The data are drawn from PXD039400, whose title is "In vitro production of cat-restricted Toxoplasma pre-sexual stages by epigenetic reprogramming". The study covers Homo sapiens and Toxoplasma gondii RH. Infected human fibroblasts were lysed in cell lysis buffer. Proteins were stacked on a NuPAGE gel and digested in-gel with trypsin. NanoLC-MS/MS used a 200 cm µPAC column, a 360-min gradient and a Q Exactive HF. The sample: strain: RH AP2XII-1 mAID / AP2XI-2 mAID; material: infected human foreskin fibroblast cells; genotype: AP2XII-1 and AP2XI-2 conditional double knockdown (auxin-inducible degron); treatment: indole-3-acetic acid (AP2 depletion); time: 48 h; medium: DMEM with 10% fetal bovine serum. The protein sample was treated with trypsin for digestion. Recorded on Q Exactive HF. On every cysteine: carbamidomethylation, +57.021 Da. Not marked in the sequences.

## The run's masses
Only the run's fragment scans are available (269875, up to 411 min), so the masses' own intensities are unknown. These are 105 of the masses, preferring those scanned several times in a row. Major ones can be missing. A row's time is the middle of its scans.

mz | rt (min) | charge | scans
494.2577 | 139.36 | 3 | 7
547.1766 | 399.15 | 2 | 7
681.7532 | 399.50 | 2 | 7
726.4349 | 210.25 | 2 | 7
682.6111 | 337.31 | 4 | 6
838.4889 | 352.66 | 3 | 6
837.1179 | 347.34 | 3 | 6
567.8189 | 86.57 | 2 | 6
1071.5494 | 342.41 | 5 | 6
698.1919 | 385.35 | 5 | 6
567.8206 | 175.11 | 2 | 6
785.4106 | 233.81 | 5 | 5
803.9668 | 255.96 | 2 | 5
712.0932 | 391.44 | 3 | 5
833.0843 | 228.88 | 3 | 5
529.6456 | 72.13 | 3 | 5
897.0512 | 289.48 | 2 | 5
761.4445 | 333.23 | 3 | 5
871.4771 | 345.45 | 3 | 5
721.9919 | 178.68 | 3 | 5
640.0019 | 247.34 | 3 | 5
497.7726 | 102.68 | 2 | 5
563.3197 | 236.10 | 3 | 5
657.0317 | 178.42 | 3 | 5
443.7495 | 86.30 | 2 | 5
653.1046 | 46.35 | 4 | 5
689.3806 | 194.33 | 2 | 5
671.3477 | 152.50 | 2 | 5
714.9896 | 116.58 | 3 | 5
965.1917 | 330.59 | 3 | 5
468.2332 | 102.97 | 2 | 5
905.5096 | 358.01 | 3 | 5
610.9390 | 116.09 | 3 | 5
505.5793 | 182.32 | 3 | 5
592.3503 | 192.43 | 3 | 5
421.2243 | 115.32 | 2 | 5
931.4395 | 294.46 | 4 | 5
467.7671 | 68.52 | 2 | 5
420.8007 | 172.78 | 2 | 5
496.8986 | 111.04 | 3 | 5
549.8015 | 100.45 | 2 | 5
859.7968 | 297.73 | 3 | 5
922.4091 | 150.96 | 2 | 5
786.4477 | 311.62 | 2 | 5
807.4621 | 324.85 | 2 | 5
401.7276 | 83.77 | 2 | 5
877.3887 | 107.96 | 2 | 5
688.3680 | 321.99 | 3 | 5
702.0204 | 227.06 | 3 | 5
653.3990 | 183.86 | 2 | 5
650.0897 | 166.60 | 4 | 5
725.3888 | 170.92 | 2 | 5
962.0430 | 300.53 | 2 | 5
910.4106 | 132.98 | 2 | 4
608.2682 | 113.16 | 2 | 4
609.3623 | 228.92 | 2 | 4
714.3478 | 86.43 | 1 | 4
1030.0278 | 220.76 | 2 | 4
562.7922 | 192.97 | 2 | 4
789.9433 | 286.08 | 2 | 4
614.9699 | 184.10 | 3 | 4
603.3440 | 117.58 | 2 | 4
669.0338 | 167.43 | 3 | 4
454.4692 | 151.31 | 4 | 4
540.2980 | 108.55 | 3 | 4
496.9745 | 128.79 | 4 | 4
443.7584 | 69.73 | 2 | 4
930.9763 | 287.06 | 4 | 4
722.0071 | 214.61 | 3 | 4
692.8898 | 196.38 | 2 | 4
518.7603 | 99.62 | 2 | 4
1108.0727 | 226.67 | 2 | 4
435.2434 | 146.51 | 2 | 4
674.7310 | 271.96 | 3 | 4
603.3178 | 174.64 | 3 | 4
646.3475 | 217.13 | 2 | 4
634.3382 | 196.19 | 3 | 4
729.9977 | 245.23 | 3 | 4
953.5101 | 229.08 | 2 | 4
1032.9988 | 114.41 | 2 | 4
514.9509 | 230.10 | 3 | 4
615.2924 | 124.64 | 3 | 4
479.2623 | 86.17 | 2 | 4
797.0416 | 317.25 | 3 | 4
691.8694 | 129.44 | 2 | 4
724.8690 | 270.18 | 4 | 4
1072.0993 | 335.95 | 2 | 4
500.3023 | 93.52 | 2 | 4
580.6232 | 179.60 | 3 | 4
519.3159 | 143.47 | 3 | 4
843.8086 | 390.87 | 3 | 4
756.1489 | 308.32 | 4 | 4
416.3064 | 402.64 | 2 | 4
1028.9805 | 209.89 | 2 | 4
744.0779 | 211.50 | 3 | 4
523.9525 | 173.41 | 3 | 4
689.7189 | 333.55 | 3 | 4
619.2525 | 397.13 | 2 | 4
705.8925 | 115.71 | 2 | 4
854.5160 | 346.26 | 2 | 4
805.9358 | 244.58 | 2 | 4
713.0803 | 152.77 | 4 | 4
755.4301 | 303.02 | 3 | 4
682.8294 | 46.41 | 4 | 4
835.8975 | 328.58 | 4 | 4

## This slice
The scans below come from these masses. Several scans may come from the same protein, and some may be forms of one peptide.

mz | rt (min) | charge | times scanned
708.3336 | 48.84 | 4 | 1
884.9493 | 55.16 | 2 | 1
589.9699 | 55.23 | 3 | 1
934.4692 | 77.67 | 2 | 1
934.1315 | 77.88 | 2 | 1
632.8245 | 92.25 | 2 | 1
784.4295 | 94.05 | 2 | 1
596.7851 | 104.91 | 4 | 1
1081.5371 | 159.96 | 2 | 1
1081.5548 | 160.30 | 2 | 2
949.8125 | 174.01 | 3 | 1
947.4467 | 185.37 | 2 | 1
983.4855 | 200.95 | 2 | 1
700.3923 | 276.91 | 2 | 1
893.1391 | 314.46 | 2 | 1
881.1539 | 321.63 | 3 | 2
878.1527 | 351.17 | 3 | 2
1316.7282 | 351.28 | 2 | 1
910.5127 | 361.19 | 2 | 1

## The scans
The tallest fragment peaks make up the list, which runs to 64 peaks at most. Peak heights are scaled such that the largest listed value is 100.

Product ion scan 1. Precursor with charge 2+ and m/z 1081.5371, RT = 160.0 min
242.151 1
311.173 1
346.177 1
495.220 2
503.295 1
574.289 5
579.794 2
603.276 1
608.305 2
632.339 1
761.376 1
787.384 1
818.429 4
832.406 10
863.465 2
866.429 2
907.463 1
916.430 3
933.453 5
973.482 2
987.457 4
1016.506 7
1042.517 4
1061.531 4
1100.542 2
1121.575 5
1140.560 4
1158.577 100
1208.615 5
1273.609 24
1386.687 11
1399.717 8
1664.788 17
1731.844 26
Best match: LQSTPTFLDPQTAEESLQR picked at isotope +1 85%
From: a variant or close relative of Myosin-light-chain kinase (BN1205_089703, A0A0F7UTU7, Toxoplasma gondii)
Annotation: 242.151: b2, 311.173: b3-H2O, 346.177: int(PTF), 503.295: y4, 574.289: int(PTFLD), 579.794: y10^2+, 632.339: y5, 761.376: y6, 832.406: y7, 866.429: y15^2+, 916.430: y8-NH3, 933.453: y8, 1061.531: y9, 1100.542: b10, 1140.560: y10-H2O, 1158.577: y10, 1273.609: y11, 1386.687: y12, 1731.844: y15

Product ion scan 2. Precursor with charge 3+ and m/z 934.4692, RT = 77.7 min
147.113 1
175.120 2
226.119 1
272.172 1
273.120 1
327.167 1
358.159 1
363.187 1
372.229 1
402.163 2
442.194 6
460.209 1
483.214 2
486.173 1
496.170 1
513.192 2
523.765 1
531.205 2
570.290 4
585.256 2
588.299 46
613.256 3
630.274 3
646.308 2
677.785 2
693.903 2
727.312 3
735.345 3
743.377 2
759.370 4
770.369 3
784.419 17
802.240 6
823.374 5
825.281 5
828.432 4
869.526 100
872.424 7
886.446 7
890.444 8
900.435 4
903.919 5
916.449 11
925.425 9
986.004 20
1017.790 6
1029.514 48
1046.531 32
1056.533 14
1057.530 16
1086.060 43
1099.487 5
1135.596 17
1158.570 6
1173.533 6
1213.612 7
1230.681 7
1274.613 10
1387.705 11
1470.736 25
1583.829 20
Best match: SGQEEVISGVARPYSQGAAEPVPGATDK picked at isotope +1 90%
From: protein-serine/threonine phosphatase (TGVEG_269700, V4ZMK9, Toxoplasma gondii)
Annotation: 147.113: y1, 226.119: int(PGA), 273.120: b3, 327.167: int(PGAT), 358.159: int(EEV), 363.187: y3, 402.163: b4, 442.194: int(PGATD), 513.192: b5-H2O, 531.205: b5, 570.290: y6-H2O, 588.299: y6, 630.274: b6, 784.419: y8, 900.435: b18-NH3^2+, 986.004: y20^2+, 1029.514: y21^2+, 1057.530: b11, 1086.060: y22^2+, 1135.596: y23^2+, 1213.612: b12

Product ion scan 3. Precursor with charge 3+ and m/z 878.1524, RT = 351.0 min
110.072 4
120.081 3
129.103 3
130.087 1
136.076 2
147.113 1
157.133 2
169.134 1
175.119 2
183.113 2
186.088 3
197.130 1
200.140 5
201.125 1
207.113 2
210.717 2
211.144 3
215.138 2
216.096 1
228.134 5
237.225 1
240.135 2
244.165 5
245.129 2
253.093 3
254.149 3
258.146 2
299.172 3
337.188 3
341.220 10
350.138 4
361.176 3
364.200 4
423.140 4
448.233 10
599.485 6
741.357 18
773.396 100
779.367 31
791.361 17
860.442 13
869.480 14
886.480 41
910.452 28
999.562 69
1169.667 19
Best match: NLLPGVTPETALEQGILLPLDICR 90%
From: a variant or close relative of Myosin-light-chain kinase (BN1205_089703, A0A0F7UTU7, Toxoplasma gondii)
Annotation: 175.119: y1, 183.113: int(VT-H2O), 186.088: int(QG), 200.140: a2, 201.125: int(VT), 211.144: int(LP), 228.134: b2, 240.135: int(GVT-H2O), 254.149: int(PGV), 258.146: int(GVT), 299.172: int(QGI), 341.220: b3, 448.233: y3, 773.396: y6, 886.480: y7, 999.562: y8, 1169.667: y10

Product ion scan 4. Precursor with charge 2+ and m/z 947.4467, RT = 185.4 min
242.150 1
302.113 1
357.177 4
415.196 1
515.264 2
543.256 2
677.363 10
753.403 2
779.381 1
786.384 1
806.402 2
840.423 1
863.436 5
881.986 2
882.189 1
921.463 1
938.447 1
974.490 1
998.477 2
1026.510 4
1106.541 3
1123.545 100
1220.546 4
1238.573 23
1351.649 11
Best match: LQDWIDPYGEPELYR 90%
From: protein-serine/threonine phosphatase (TGVEG_269700, V4ZMK9, Toxoplasma gondii)
Annotation: 242.150: b2, 302.113: int(DW), 357.177: b3, 415.196: int(DWI), 515.264: a4, 543.256: b4, 677.363: y5, 806.402: y6, 863.436: y7, 938.447: prec-H2O^2+, 1123.545: y9, 1238.573: y10, 1351.649: y11

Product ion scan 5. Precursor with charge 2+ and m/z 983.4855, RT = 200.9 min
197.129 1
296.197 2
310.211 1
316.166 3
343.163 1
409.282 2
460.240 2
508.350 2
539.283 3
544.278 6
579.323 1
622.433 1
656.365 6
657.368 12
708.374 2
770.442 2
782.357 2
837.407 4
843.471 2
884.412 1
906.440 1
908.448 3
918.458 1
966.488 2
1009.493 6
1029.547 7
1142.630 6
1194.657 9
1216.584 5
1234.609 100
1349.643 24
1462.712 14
Best match: STPAFLDPQTAEEYLQR 99%
From: Myosin-light-chain kinase (BN1205_089703, A0A0F7UTU7, Toxoplasma gondii)
Annotation: 316.166: int(PAF), 544.278: int(PAFLD), 579.323: y4, 708.374: y5, 837.407: y6, 908.448: y7, 1009.493: y8, 1216.584: y10-H2O, 1234.609: y10, 1349.643: y11, 1462.712: y12

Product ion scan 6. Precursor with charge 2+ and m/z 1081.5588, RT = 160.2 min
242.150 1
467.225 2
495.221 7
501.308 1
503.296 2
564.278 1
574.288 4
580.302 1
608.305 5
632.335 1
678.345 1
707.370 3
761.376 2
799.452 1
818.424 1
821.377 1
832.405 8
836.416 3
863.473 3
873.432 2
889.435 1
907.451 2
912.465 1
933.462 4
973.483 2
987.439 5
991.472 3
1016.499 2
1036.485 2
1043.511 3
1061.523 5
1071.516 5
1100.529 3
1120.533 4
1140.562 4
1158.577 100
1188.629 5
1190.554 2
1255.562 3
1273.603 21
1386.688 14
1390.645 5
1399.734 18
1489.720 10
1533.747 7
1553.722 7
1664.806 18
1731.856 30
Best match: LQSTPTFLDPQTAEESLQR picked at isotope +1 90%
From: a variant or close relative of Myosin-light-chain kinase (BN1205_089703, A0A0F7UTU7, Toxoplasma gondii)
Annotation: 242.150: b2, 503.296: y4, 574.288: int(PTFLD), 632.335: y5, 761.376: y6, 933.462: y8, 1043.511: y9-H2O, 1061.523: y9, 1140.562: y10-H2O, 1158.577: y10, 1273.603: y11, 1386.688: y12, 1533.747: y13, 1731.856: y15

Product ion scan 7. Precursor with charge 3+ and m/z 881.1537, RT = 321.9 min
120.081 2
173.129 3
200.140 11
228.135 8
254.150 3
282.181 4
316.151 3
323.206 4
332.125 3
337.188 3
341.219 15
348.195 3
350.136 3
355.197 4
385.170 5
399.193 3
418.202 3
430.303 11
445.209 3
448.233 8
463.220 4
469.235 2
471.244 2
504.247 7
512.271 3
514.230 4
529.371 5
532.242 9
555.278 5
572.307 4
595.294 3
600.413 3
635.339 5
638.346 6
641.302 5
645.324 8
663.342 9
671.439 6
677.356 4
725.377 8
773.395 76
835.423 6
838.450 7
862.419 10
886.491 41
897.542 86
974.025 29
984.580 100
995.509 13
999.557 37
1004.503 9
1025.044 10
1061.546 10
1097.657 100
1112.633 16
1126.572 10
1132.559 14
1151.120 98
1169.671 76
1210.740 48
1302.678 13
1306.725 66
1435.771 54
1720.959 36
Best match: NLLPGVTPETALEHGILLPLDICR 99%
From: Myosin-light-chain kinase (BN1205_089703, A0A0F7UTU7, Toxoplasma gondii)
Annotation: 200.140: a2, 228.135: b2, 254.150: int(PGV), 323.206: b3-H2O, 341.219: b3, 355.197: int(PGVT), 448.233: y3, 512.271: int(PETAL), 773.395: y6, 886.491: y7, 974.025: y17^2+, 999.557: y8, 1112.633: y9, 1151.120: y21^2+, 1169.671: y10, 1306.725: y11, 1435.771: y12, 1720.959: y15

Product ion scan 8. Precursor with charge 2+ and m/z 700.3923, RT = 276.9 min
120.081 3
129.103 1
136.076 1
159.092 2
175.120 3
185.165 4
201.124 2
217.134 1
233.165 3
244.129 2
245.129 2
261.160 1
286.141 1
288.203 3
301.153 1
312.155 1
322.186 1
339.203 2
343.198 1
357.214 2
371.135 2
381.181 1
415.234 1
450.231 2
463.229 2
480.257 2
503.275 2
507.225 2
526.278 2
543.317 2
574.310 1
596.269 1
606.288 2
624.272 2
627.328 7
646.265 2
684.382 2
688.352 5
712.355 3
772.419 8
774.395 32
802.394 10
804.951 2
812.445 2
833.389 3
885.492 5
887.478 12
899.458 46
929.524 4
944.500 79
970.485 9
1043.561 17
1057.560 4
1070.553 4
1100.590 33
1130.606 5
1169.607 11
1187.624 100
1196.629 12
Best match: VLSGVGIFFTGFR 99%
From: protein-serine/threonine phosphatase (TGVEG_269700, V4ZMK9, Toxoplasma gondii)
Annotation: 120.081: imm F, 175.120: y1, 185.165: a2, 201.124: int(LS), 233.165: int(IF-CO), 244.129: int(SGV), 261.160: int(IF), 301.153: int(SGVG), 322.186: y2, 339.203: b4-H2O, 357.214: b4, 463.229: y4-NH3, 480.257: y4, 627.328: y5, 774.395: y6, 887.478: y7, 944.500: y8, 1043.561: y9, 1100.590: y10, 1169.607: y11-H2O, 1187.624: y11

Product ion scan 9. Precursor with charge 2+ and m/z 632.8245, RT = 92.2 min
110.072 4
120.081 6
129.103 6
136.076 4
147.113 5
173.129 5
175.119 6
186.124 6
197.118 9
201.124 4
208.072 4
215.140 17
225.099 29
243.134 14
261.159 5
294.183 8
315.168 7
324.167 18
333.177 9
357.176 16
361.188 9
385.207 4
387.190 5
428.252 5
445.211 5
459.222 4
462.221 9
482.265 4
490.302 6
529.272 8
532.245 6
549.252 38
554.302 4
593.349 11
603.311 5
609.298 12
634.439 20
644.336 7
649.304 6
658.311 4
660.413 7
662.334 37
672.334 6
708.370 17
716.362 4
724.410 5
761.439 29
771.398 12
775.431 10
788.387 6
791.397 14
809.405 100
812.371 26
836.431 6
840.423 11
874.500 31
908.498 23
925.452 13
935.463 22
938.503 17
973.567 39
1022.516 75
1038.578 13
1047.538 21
Best match: LENVFLSEEGK 99%
From: Myosin-light-chain kinase (BN1205_089703, A0A0F7UTU7, Toxoplasma gondii)
Annotation: 120.081: imm F, 129.103: y1-H2O, 147.113: y1, 186.124: y2-H2O, 215.140: a2, 243.134: b2, 315.168: y3-H2O, 333.177: y3, 357.176: b3, 361.188: int(NVF), 462.221: y4, 549.252: y5, 603.311: b5, 662.334: y6, 791.397: y7-H2O, 809.405: y7, 1022.516: y9

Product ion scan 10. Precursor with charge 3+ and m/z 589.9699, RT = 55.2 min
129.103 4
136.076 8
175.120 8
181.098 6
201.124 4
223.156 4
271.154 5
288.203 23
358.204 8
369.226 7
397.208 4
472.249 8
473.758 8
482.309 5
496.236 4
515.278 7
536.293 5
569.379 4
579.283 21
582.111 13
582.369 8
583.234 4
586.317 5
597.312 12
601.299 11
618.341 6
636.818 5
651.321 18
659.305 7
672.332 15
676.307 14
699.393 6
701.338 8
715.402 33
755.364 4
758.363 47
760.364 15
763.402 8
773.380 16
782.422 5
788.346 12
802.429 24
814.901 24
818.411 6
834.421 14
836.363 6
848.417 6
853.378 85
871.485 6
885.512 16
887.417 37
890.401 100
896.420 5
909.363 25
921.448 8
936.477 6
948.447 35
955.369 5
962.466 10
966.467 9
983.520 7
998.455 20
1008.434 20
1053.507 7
Best match: NRPPADSDLSPSEIAAK 90%
From: a variant or close relative of Myosin-light-chain kinase (BN1205_089703, A0A0F7UTU7, Toxoplasma gondii)
Annotation: 129.103: y1-H2O, 201.124: y2-NH3, 271.154: b2, 358.204: y7^2+, 536.293: b5, 583.234: int(PPADSD), 618.341: y6, 651.321: b6, 715.402: y7, 802.429: y8, 818.411: y16-H2O^2+, 836.363: b8-NH3, 853.378: b8, 948.447: b9-H2O, 966.467: b9, 1053.507: b10

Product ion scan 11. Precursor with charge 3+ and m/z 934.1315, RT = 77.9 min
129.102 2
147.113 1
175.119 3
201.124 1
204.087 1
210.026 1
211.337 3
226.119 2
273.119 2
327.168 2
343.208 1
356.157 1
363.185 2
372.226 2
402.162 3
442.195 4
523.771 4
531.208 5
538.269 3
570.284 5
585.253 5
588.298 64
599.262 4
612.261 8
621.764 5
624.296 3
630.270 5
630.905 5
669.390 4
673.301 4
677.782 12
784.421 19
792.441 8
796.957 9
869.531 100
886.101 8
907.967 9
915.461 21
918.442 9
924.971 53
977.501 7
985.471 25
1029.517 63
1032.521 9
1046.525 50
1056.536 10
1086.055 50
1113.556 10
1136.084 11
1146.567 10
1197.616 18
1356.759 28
Best match: SGQEEVISGVARPYSQGAAEPVPGATDK 90%
From: protein-serine/threonine phosphatase (TGVEG_269700, V4ZMK9, Toxoplasma gondii)
Annotation: 129.102: y1-H2O, 147.113: y1, 226.119: int(PGA), 273.119: b3, 327.168: int(PGAT), 363.185: y3, 402.162: b4, 442.195: int(PGATD), 531.208: b5, 570.284: y6-H2O, 588.298: y6, 612.261: b6-H2O, 630.270: b6, 784.421: y8, 1029.517: y21^2+, 1086.055: y22^2+, 1146.567: b23-H2O^2+

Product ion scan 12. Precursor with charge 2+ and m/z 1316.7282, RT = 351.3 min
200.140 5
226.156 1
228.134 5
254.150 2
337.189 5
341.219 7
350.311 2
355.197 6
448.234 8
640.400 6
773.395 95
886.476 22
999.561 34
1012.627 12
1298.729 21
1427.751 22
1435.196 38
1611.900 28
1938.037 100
The same neutral mass as scan 3, in a different charge state and at about the same time. Shared peaks include scan 3's b2, b3, y3, y6, y7 and y8.
Best match: NLLPGVTPETALEQGILLPLDICR 90%
From: a variant or close relative of Myosin-light-chain kinase (BN1205_089703, A0A0F7UTU7, Toxoplasma gondii)
Annotation: 200.140: a2, 228.134: b2, 254.150: int(PGV), 341.219: b3, 355.197: int(PGVT), 448.234: y3, 773.395: y6, 886.476: y7, 999.561: y8, 1938.037: y17

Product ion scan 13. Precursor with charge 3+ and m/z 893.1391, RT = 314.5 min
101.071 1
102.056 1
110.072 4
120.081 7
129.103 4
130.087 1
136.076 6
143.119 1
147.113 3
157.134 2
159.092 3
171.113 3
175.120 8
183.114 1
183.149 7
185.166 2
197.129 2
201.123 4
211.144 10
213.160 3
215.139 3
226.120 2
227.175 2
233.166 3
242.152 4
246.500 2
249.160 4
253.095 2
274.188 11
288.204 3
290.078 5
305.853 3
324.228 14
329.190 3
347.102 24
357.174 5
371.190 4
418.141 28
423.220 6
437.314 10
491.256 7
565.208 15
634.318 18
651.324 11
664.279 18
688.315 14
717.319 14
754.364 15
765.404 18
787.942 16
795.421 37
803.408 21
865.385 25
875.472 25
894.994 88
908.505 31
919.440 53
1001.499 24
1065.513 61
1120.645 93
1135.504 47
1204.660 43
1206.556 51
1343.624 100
Best match: LPLLLDLDNTLLHAQAASATGCDVR 90%
From: protein-serine/threonine phosphatase (TGVEG_269700, V4ZMK9, Toxoplasma gondii)
Annotation: 101.071: imm Q, 110.072: imm H, 175.120: y1, 183.149: a2, 211.144: b2, 274.188: y2, 324.228: b3, 437.314: b4, 865.385: y8, 1206.556: y12, 1343.624: y13

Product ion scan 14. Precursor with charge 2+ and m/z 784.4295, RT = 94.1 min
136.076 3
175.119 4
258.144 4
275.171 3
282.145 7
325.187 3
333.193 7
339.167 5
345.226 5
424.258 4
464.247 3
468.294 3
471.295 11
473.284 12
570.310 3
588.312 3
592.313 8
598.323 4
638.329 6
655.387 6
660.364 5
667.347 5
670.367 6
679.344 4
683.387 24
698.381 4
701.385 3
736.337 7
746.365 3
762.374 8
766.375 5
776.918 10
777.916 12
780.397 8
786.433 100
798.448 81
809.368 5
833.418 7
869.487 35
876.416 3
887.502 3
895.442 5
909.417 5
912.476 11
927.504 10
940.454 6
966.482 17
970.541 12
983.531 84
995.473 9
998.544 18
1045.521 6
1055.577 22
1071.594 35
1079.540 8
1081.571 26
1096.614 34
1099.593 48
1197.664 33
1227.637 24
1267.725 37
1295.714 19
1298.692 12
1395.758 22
Best match: ATPTTLNAPIDLQGR 98%
From: Myosin-light-chain kinase (BN1205_089703, A0A0F7UTU7, Toxoplasma gondii)
Annotation: 175.119: y1, 473.284: y4, 588.312: y5, 598.323: int(PTTLNA), 683.387: y6-H2O, 698.381: y13^2+, 798.448: y7, 869.487: y8, 983.531: y9, 1096.614: y10, 1197.664: y11, 1395.758: y13

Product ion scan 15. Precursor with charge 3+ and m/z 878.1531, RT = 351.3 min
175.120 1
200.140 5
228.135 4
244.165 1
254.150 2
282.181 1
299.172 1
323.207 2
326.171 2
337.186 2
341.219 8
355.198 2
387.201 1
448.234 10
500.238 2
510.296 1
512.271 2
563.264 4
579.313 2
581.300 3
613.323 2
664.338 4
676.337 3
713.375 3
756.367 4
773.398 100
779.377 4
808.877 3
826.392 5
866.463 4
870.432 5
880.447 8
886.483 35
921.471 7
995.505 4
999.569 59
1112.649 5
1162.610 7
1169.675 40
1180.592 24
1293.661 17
Same precursor as scan 3 and at about the same time. Recurring here: that scan's b2, b3, y1, y3, y6, y7, y8 and y10.
Best match: NLLPGVTPETALEQGILLPLDICR 90%
From: a variant or close relative of Myosin-light-chain kinase (BN1205_089703, A0A0F7UTU7, Toxoplasma gondii)
Annotation: 175.120: y1, 200.140: a2, 228.135: b2, 254.150: int(PGV), 299.172: int(QGI), 323.207: b3-H2O, 326.171: int(PLD), 341.219: b3, 355.198: int(PGVT), 387.201: y6^2+, 448.234: y3, 512.271: int(PETAL), 563.264: y4, 756.367: y6-NH3, 773.398: y6, 886.483: y7, 999.569: y8, 1112.649: y9, 1169.675: y10

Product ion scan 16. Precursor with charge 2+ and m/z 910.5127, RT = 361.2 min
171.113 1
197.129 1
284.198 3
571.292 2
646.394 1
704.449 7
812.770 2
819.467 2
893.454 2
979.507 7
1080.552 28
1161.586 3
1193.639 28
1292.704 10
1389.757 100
Best match: VALFPVLTCDLFLVGR 99%
From: Myosin-light-chain kinase (BN1205_089703, A0A0F7UTU7, Toxoplasma gondii)
Annotation: 171.113: b2, 197.129: int(PV), 284.198: b3, 571.292: int(PVLTC), 704.449: y6, 819.467: y7, 979.507: y8, 1080.552: y9, 1193.639: y10, 1292.704: y11, 1389.757: y12

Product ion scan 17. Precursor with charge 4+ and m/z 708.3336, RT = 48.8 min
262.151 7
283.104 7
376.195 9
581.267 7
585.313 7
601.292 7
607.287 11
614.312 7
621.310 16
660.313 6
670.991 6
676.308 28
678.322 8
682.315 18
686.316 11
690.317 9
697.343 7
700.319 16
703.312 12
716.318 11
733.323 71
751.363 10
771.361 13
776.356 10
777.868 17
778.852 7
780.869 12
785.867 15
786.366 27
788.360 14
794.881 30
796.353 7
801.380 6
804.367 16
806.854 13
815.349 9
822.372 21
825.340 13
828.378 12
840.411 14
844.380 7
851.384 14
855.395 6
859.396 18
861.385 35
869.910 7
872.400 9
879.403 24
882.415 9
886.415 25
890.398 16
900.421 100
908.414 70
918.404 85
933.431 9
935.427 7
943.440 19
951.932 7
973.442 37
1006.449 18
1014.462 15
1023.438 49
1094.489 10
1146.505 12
Best match: HAGHGFAASGGPRPGGSSPGGLGGAGGNEGSGR 90%
From: protein-serine/threonine phosphatase (TGVEG_269700, V4ZMK9, Toxoplasma gondii)
Annotation: 376.195: y4, 607.287: b6, 660.313: b7-H2O, 676.308: y7, 678.322: b7, 700.319: y17-NH3^2+, 733.323: y8, 751.363: b17^2+, 785.867: b18-H2O^2+, 786.366: b18-NH3^2+, 794.881: b18^2+, 804.367: y9, 861.385: y10, 900.421: b21^2+, 918.404: y11, 1014.462: y12-NH3

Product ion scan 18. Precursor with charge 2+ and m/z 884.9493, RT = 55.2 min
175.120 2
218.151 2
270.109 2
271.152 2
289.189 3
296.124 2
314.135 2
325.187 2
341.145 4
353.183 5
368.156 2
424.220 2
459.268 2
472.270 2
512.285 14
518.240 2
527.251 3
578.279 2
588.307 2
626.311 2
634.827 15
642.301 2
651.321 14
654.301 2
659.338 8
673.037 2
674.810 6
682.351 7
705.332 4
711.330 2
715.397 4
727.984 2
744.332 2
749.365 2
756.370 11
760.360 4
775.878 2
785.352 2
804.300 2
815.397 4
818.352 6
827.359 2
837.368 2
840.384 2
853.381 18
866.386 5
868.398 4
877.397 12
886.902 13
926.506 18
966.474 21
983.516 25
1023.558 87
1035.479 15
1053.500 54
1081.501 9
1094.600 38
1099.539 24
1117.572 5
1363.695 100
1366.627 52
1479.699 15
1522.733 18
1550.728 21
Best match: NRPPADSDLSPSEIAAK picked at isotope +1 99%
From: a variant or close relative of Myosin-light-chain kinase (BN1205_089703, A0A0F7UTU7, Toxoplasma gondii)
Annotation: 218.151: y2, 271.152: b2, 289.189: y3, 296.124: int(PSE-H2O), 314.135: int(PSE), 518.240: b10-H2O^2+, 527.251: b10^2+, 651.321: b6, 674.810: b13-H2O^2+, 715.397: y7, 749.365: y15^2+, 775.878: b15^2+, 853.381: b8, 966.474: b9, 1035.479: b10-H2O, 1053.500: b10, 1117.572: y11, 1366.627: b13, 1479.699: b14, 1550.728: b15

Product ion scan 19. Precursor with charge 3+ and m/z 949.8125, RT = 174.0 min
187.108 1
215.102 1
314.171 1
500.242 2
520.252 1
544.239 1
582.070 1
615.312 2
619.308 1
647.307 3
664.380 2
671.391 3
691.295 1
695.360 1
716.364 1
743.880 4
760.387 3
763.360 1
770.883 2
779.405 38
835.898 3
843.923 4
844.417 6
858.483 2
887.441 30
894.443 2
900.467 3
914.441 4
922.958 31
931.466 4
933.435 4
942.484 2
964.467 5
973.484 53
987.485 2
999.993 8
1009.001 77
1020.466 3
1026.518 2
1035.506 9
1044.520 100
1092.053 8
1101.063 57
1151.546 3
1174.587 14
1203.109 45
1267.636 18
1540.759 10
Best match: DVVEGFLAATASEPATSSATAAEGSVRPR 99%
From: Myosin-light-chain kinase (BN1205_089703, A0A0F7UTU7, Toxoplasma gondii)
Annotation: 187.108: a2, 215.102: b2, 314.171: b3, 500.242: b5, 619.308: a6, 647.307: b6, 671.391: y6, 695.360: y14^2+, 760.387: b7, 770.883: y16-NH3^2+, 779.405: y16^2+, 843.923: y17^2+, 844.417: y17^2+ isotope, 887.441: y18^2+, 914.441: y19-NH3^2+, 922.958: y19^2+, 964.467: y20-H2O^2+, 973.484: y20^2+, 999.993: y21-H2O^2+, 1009.001: y21^2+, 1035.506: y22-H2O^2+, 1044.520: y22^2+, 1092.053: y23-H2O^2+, 1101.063: y23^2+, 1174.587: y24^2+, 1203.109: y25^2+, 1267.636: y26^2+, 1540.759: y16-NH3

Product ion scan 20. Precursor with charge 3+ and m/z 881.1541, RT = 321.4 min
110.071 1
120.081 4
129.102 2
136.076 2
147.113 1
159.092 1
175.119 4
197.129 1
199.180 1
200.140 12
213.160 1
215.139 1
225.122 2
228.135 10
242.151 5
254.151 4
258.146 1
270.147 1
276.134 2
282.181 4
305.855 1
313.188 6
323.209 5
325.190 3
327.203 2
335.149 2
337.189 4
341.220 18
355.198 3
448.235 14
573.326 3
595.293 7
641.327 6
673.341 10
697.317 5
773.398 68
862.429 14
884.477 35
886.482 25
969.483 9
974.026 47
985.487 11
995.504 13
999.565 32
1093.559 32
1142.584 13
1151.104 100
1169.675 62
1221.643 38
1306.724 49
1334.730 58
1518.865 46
The same precursor as scan 7. Recurring here: scan 7's b3, y3, y6, y7, y8, y10, y11 and y17^2+.
Best match: NLLPGVTPETALEHGILLPLDICR 90%
From: Myosin-light-chain kinase (BN1205_089703, A0A0F7UTU7, Toxoplasma gondii)
Annotation: 110.071: imm H, 175.119: y1, 200.140: a2, 228.135: b2, 254.151: int(PGV), 258.146: int(GVT), 323.209: b3-H2O, 335.149: y2, 341.220: b3, 355.198: int(PGVT), 448.235: y3, 773.398: y6, 886.482: y7, 974.026: y17^2+, 999.565: y8, 1169.675: y10, 1306.724: y11

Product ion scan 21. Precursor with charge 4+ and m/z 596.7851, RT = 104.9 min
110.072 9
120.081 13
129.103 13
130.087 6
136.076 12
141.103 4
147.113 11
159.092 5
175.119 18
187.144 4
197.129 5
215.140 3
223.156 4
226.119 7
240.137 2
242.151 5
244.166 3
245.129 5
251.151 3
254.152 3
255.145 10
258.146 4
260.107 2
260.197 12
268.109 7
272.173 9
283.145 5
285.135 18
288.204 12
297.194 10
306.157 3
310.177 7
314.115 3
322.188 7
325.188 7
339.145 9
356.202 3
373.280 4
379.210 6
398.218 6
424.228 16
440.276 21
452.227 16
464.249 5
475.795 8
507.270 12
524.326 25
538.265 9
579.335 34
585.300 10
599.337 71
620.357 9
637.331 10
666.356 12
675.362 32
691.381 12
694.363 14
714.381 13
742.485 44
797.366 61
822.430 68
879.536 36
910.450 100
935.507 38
Best match: no reliable match

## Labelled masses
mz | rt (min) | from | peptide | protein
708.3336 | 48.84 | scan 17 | HAGHGFAASGGPRPGGSSPGGLGGAGGNEGSGR | protein-serine/threonine phosphatase (V4ZMK9)
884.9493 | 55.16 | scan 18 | NRPPADSDLSPSEIAAK picked at isotope +1 | a variant or close relative of Myosin-light-chain kinase (A0A0F7UTU7)
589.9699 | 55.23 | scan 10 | NRPPADSDLSPSEIAAK | a variant or close relative of Myosin-light-chain kinase (A0A0F7UTU7)
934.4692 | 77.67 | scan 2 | SGQEEVISGVARPYSQGAAEPVPGATDK picked at isotope +1 | protein-serine/threonine phosphatase (V4ZMK9)
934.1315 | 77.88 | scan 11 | SGQEEVISGVARPYSQGAAEPVPGATDK | protein-serine/threonine phosphatase (V4ZMK9)
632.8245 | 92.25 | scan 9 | LENVFLSEEGK | Myosin-light-chain kinase (A0A0F7UTU7)
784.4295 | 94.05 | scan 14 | ATPTTLNAPIDLQGR | Myosin-light-chain kinase (A0A0F7UTU7)
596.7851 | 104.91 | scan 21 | not assigned | -
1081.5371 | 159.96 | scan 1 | LQSTPTFLDPQTAEESLQR picked at isotope +1 | a variant or close relative of Myosin-light-chain kinase (A0A0F7UTU7)
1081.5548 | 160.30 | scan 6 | LQSTPTFLDPQTAEESLQR picked at isotope +1 | a variant or close relative of Myosin-light-chain kinase (A0A0F7UTU7)
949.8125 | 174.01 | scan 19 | DVVEGFLAATASEPATSSATAAEGSVRPR | Myosin-light-chain kinase (A0A0F7UTU7)
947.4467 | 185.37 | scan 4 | LQDWIDPYGEPELYR | protein-serine/threonine phosphatase (V4ZMK9)
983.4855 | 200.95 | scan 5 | STPAFLDPQTAEEYLQR | Myosin-light-chain kinase (A0A0F7UTU7)
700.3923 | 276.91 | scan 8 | VLSGVGIFFTGFR | protein-serine/threonine phosphatase (V4ZMK9)
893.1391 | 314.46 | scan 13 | LPLLLDLDNTLLHAQAASATGCDVR | protein-serine/threonine phosphatase (V4ZMK9)
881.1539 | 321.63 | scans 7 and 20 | NLLPGVTPETALEHGILLPLDICR | Myosin-light-chain kinase (A0A0F7UTU7)
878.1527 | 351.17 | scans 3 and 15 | NLLPGVTPETALEQGILLPLDICR | a variant or close relative of Myosin-light-chain kinase (A0A0F7UTU7)
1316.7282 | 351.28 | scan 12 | NLLPGVTPETALEQGILLPLDICR | a variant or close relative of Myosin-light-chain kinase (A0A0F7UTU7)
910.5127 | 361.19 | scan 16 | VALFPVLTCDLFLVGR | Myosin-light-chain kinase (A0A0F7UTU7)

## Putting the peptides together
- Scans 1, 3, 5, 6, 7, 9, 10, 12, 14, 15, 16, 18, 19 and 20: 9 peptides of Myosin-light-chain kinase (BN1205_089703, A0A0F7UTU7, Toxoplasma gondii) or of its close relatives.
- Scans 2, 4, 8, 11, 13 and 17: 5 peptides of protein-serine/threonine phosphatase (TGVEG_269700, V4ZMK9, Toxoplasma gondii). These scans cover residues 150-182, 466-493, 739-778 and 1009-1021 of its 1248 residues.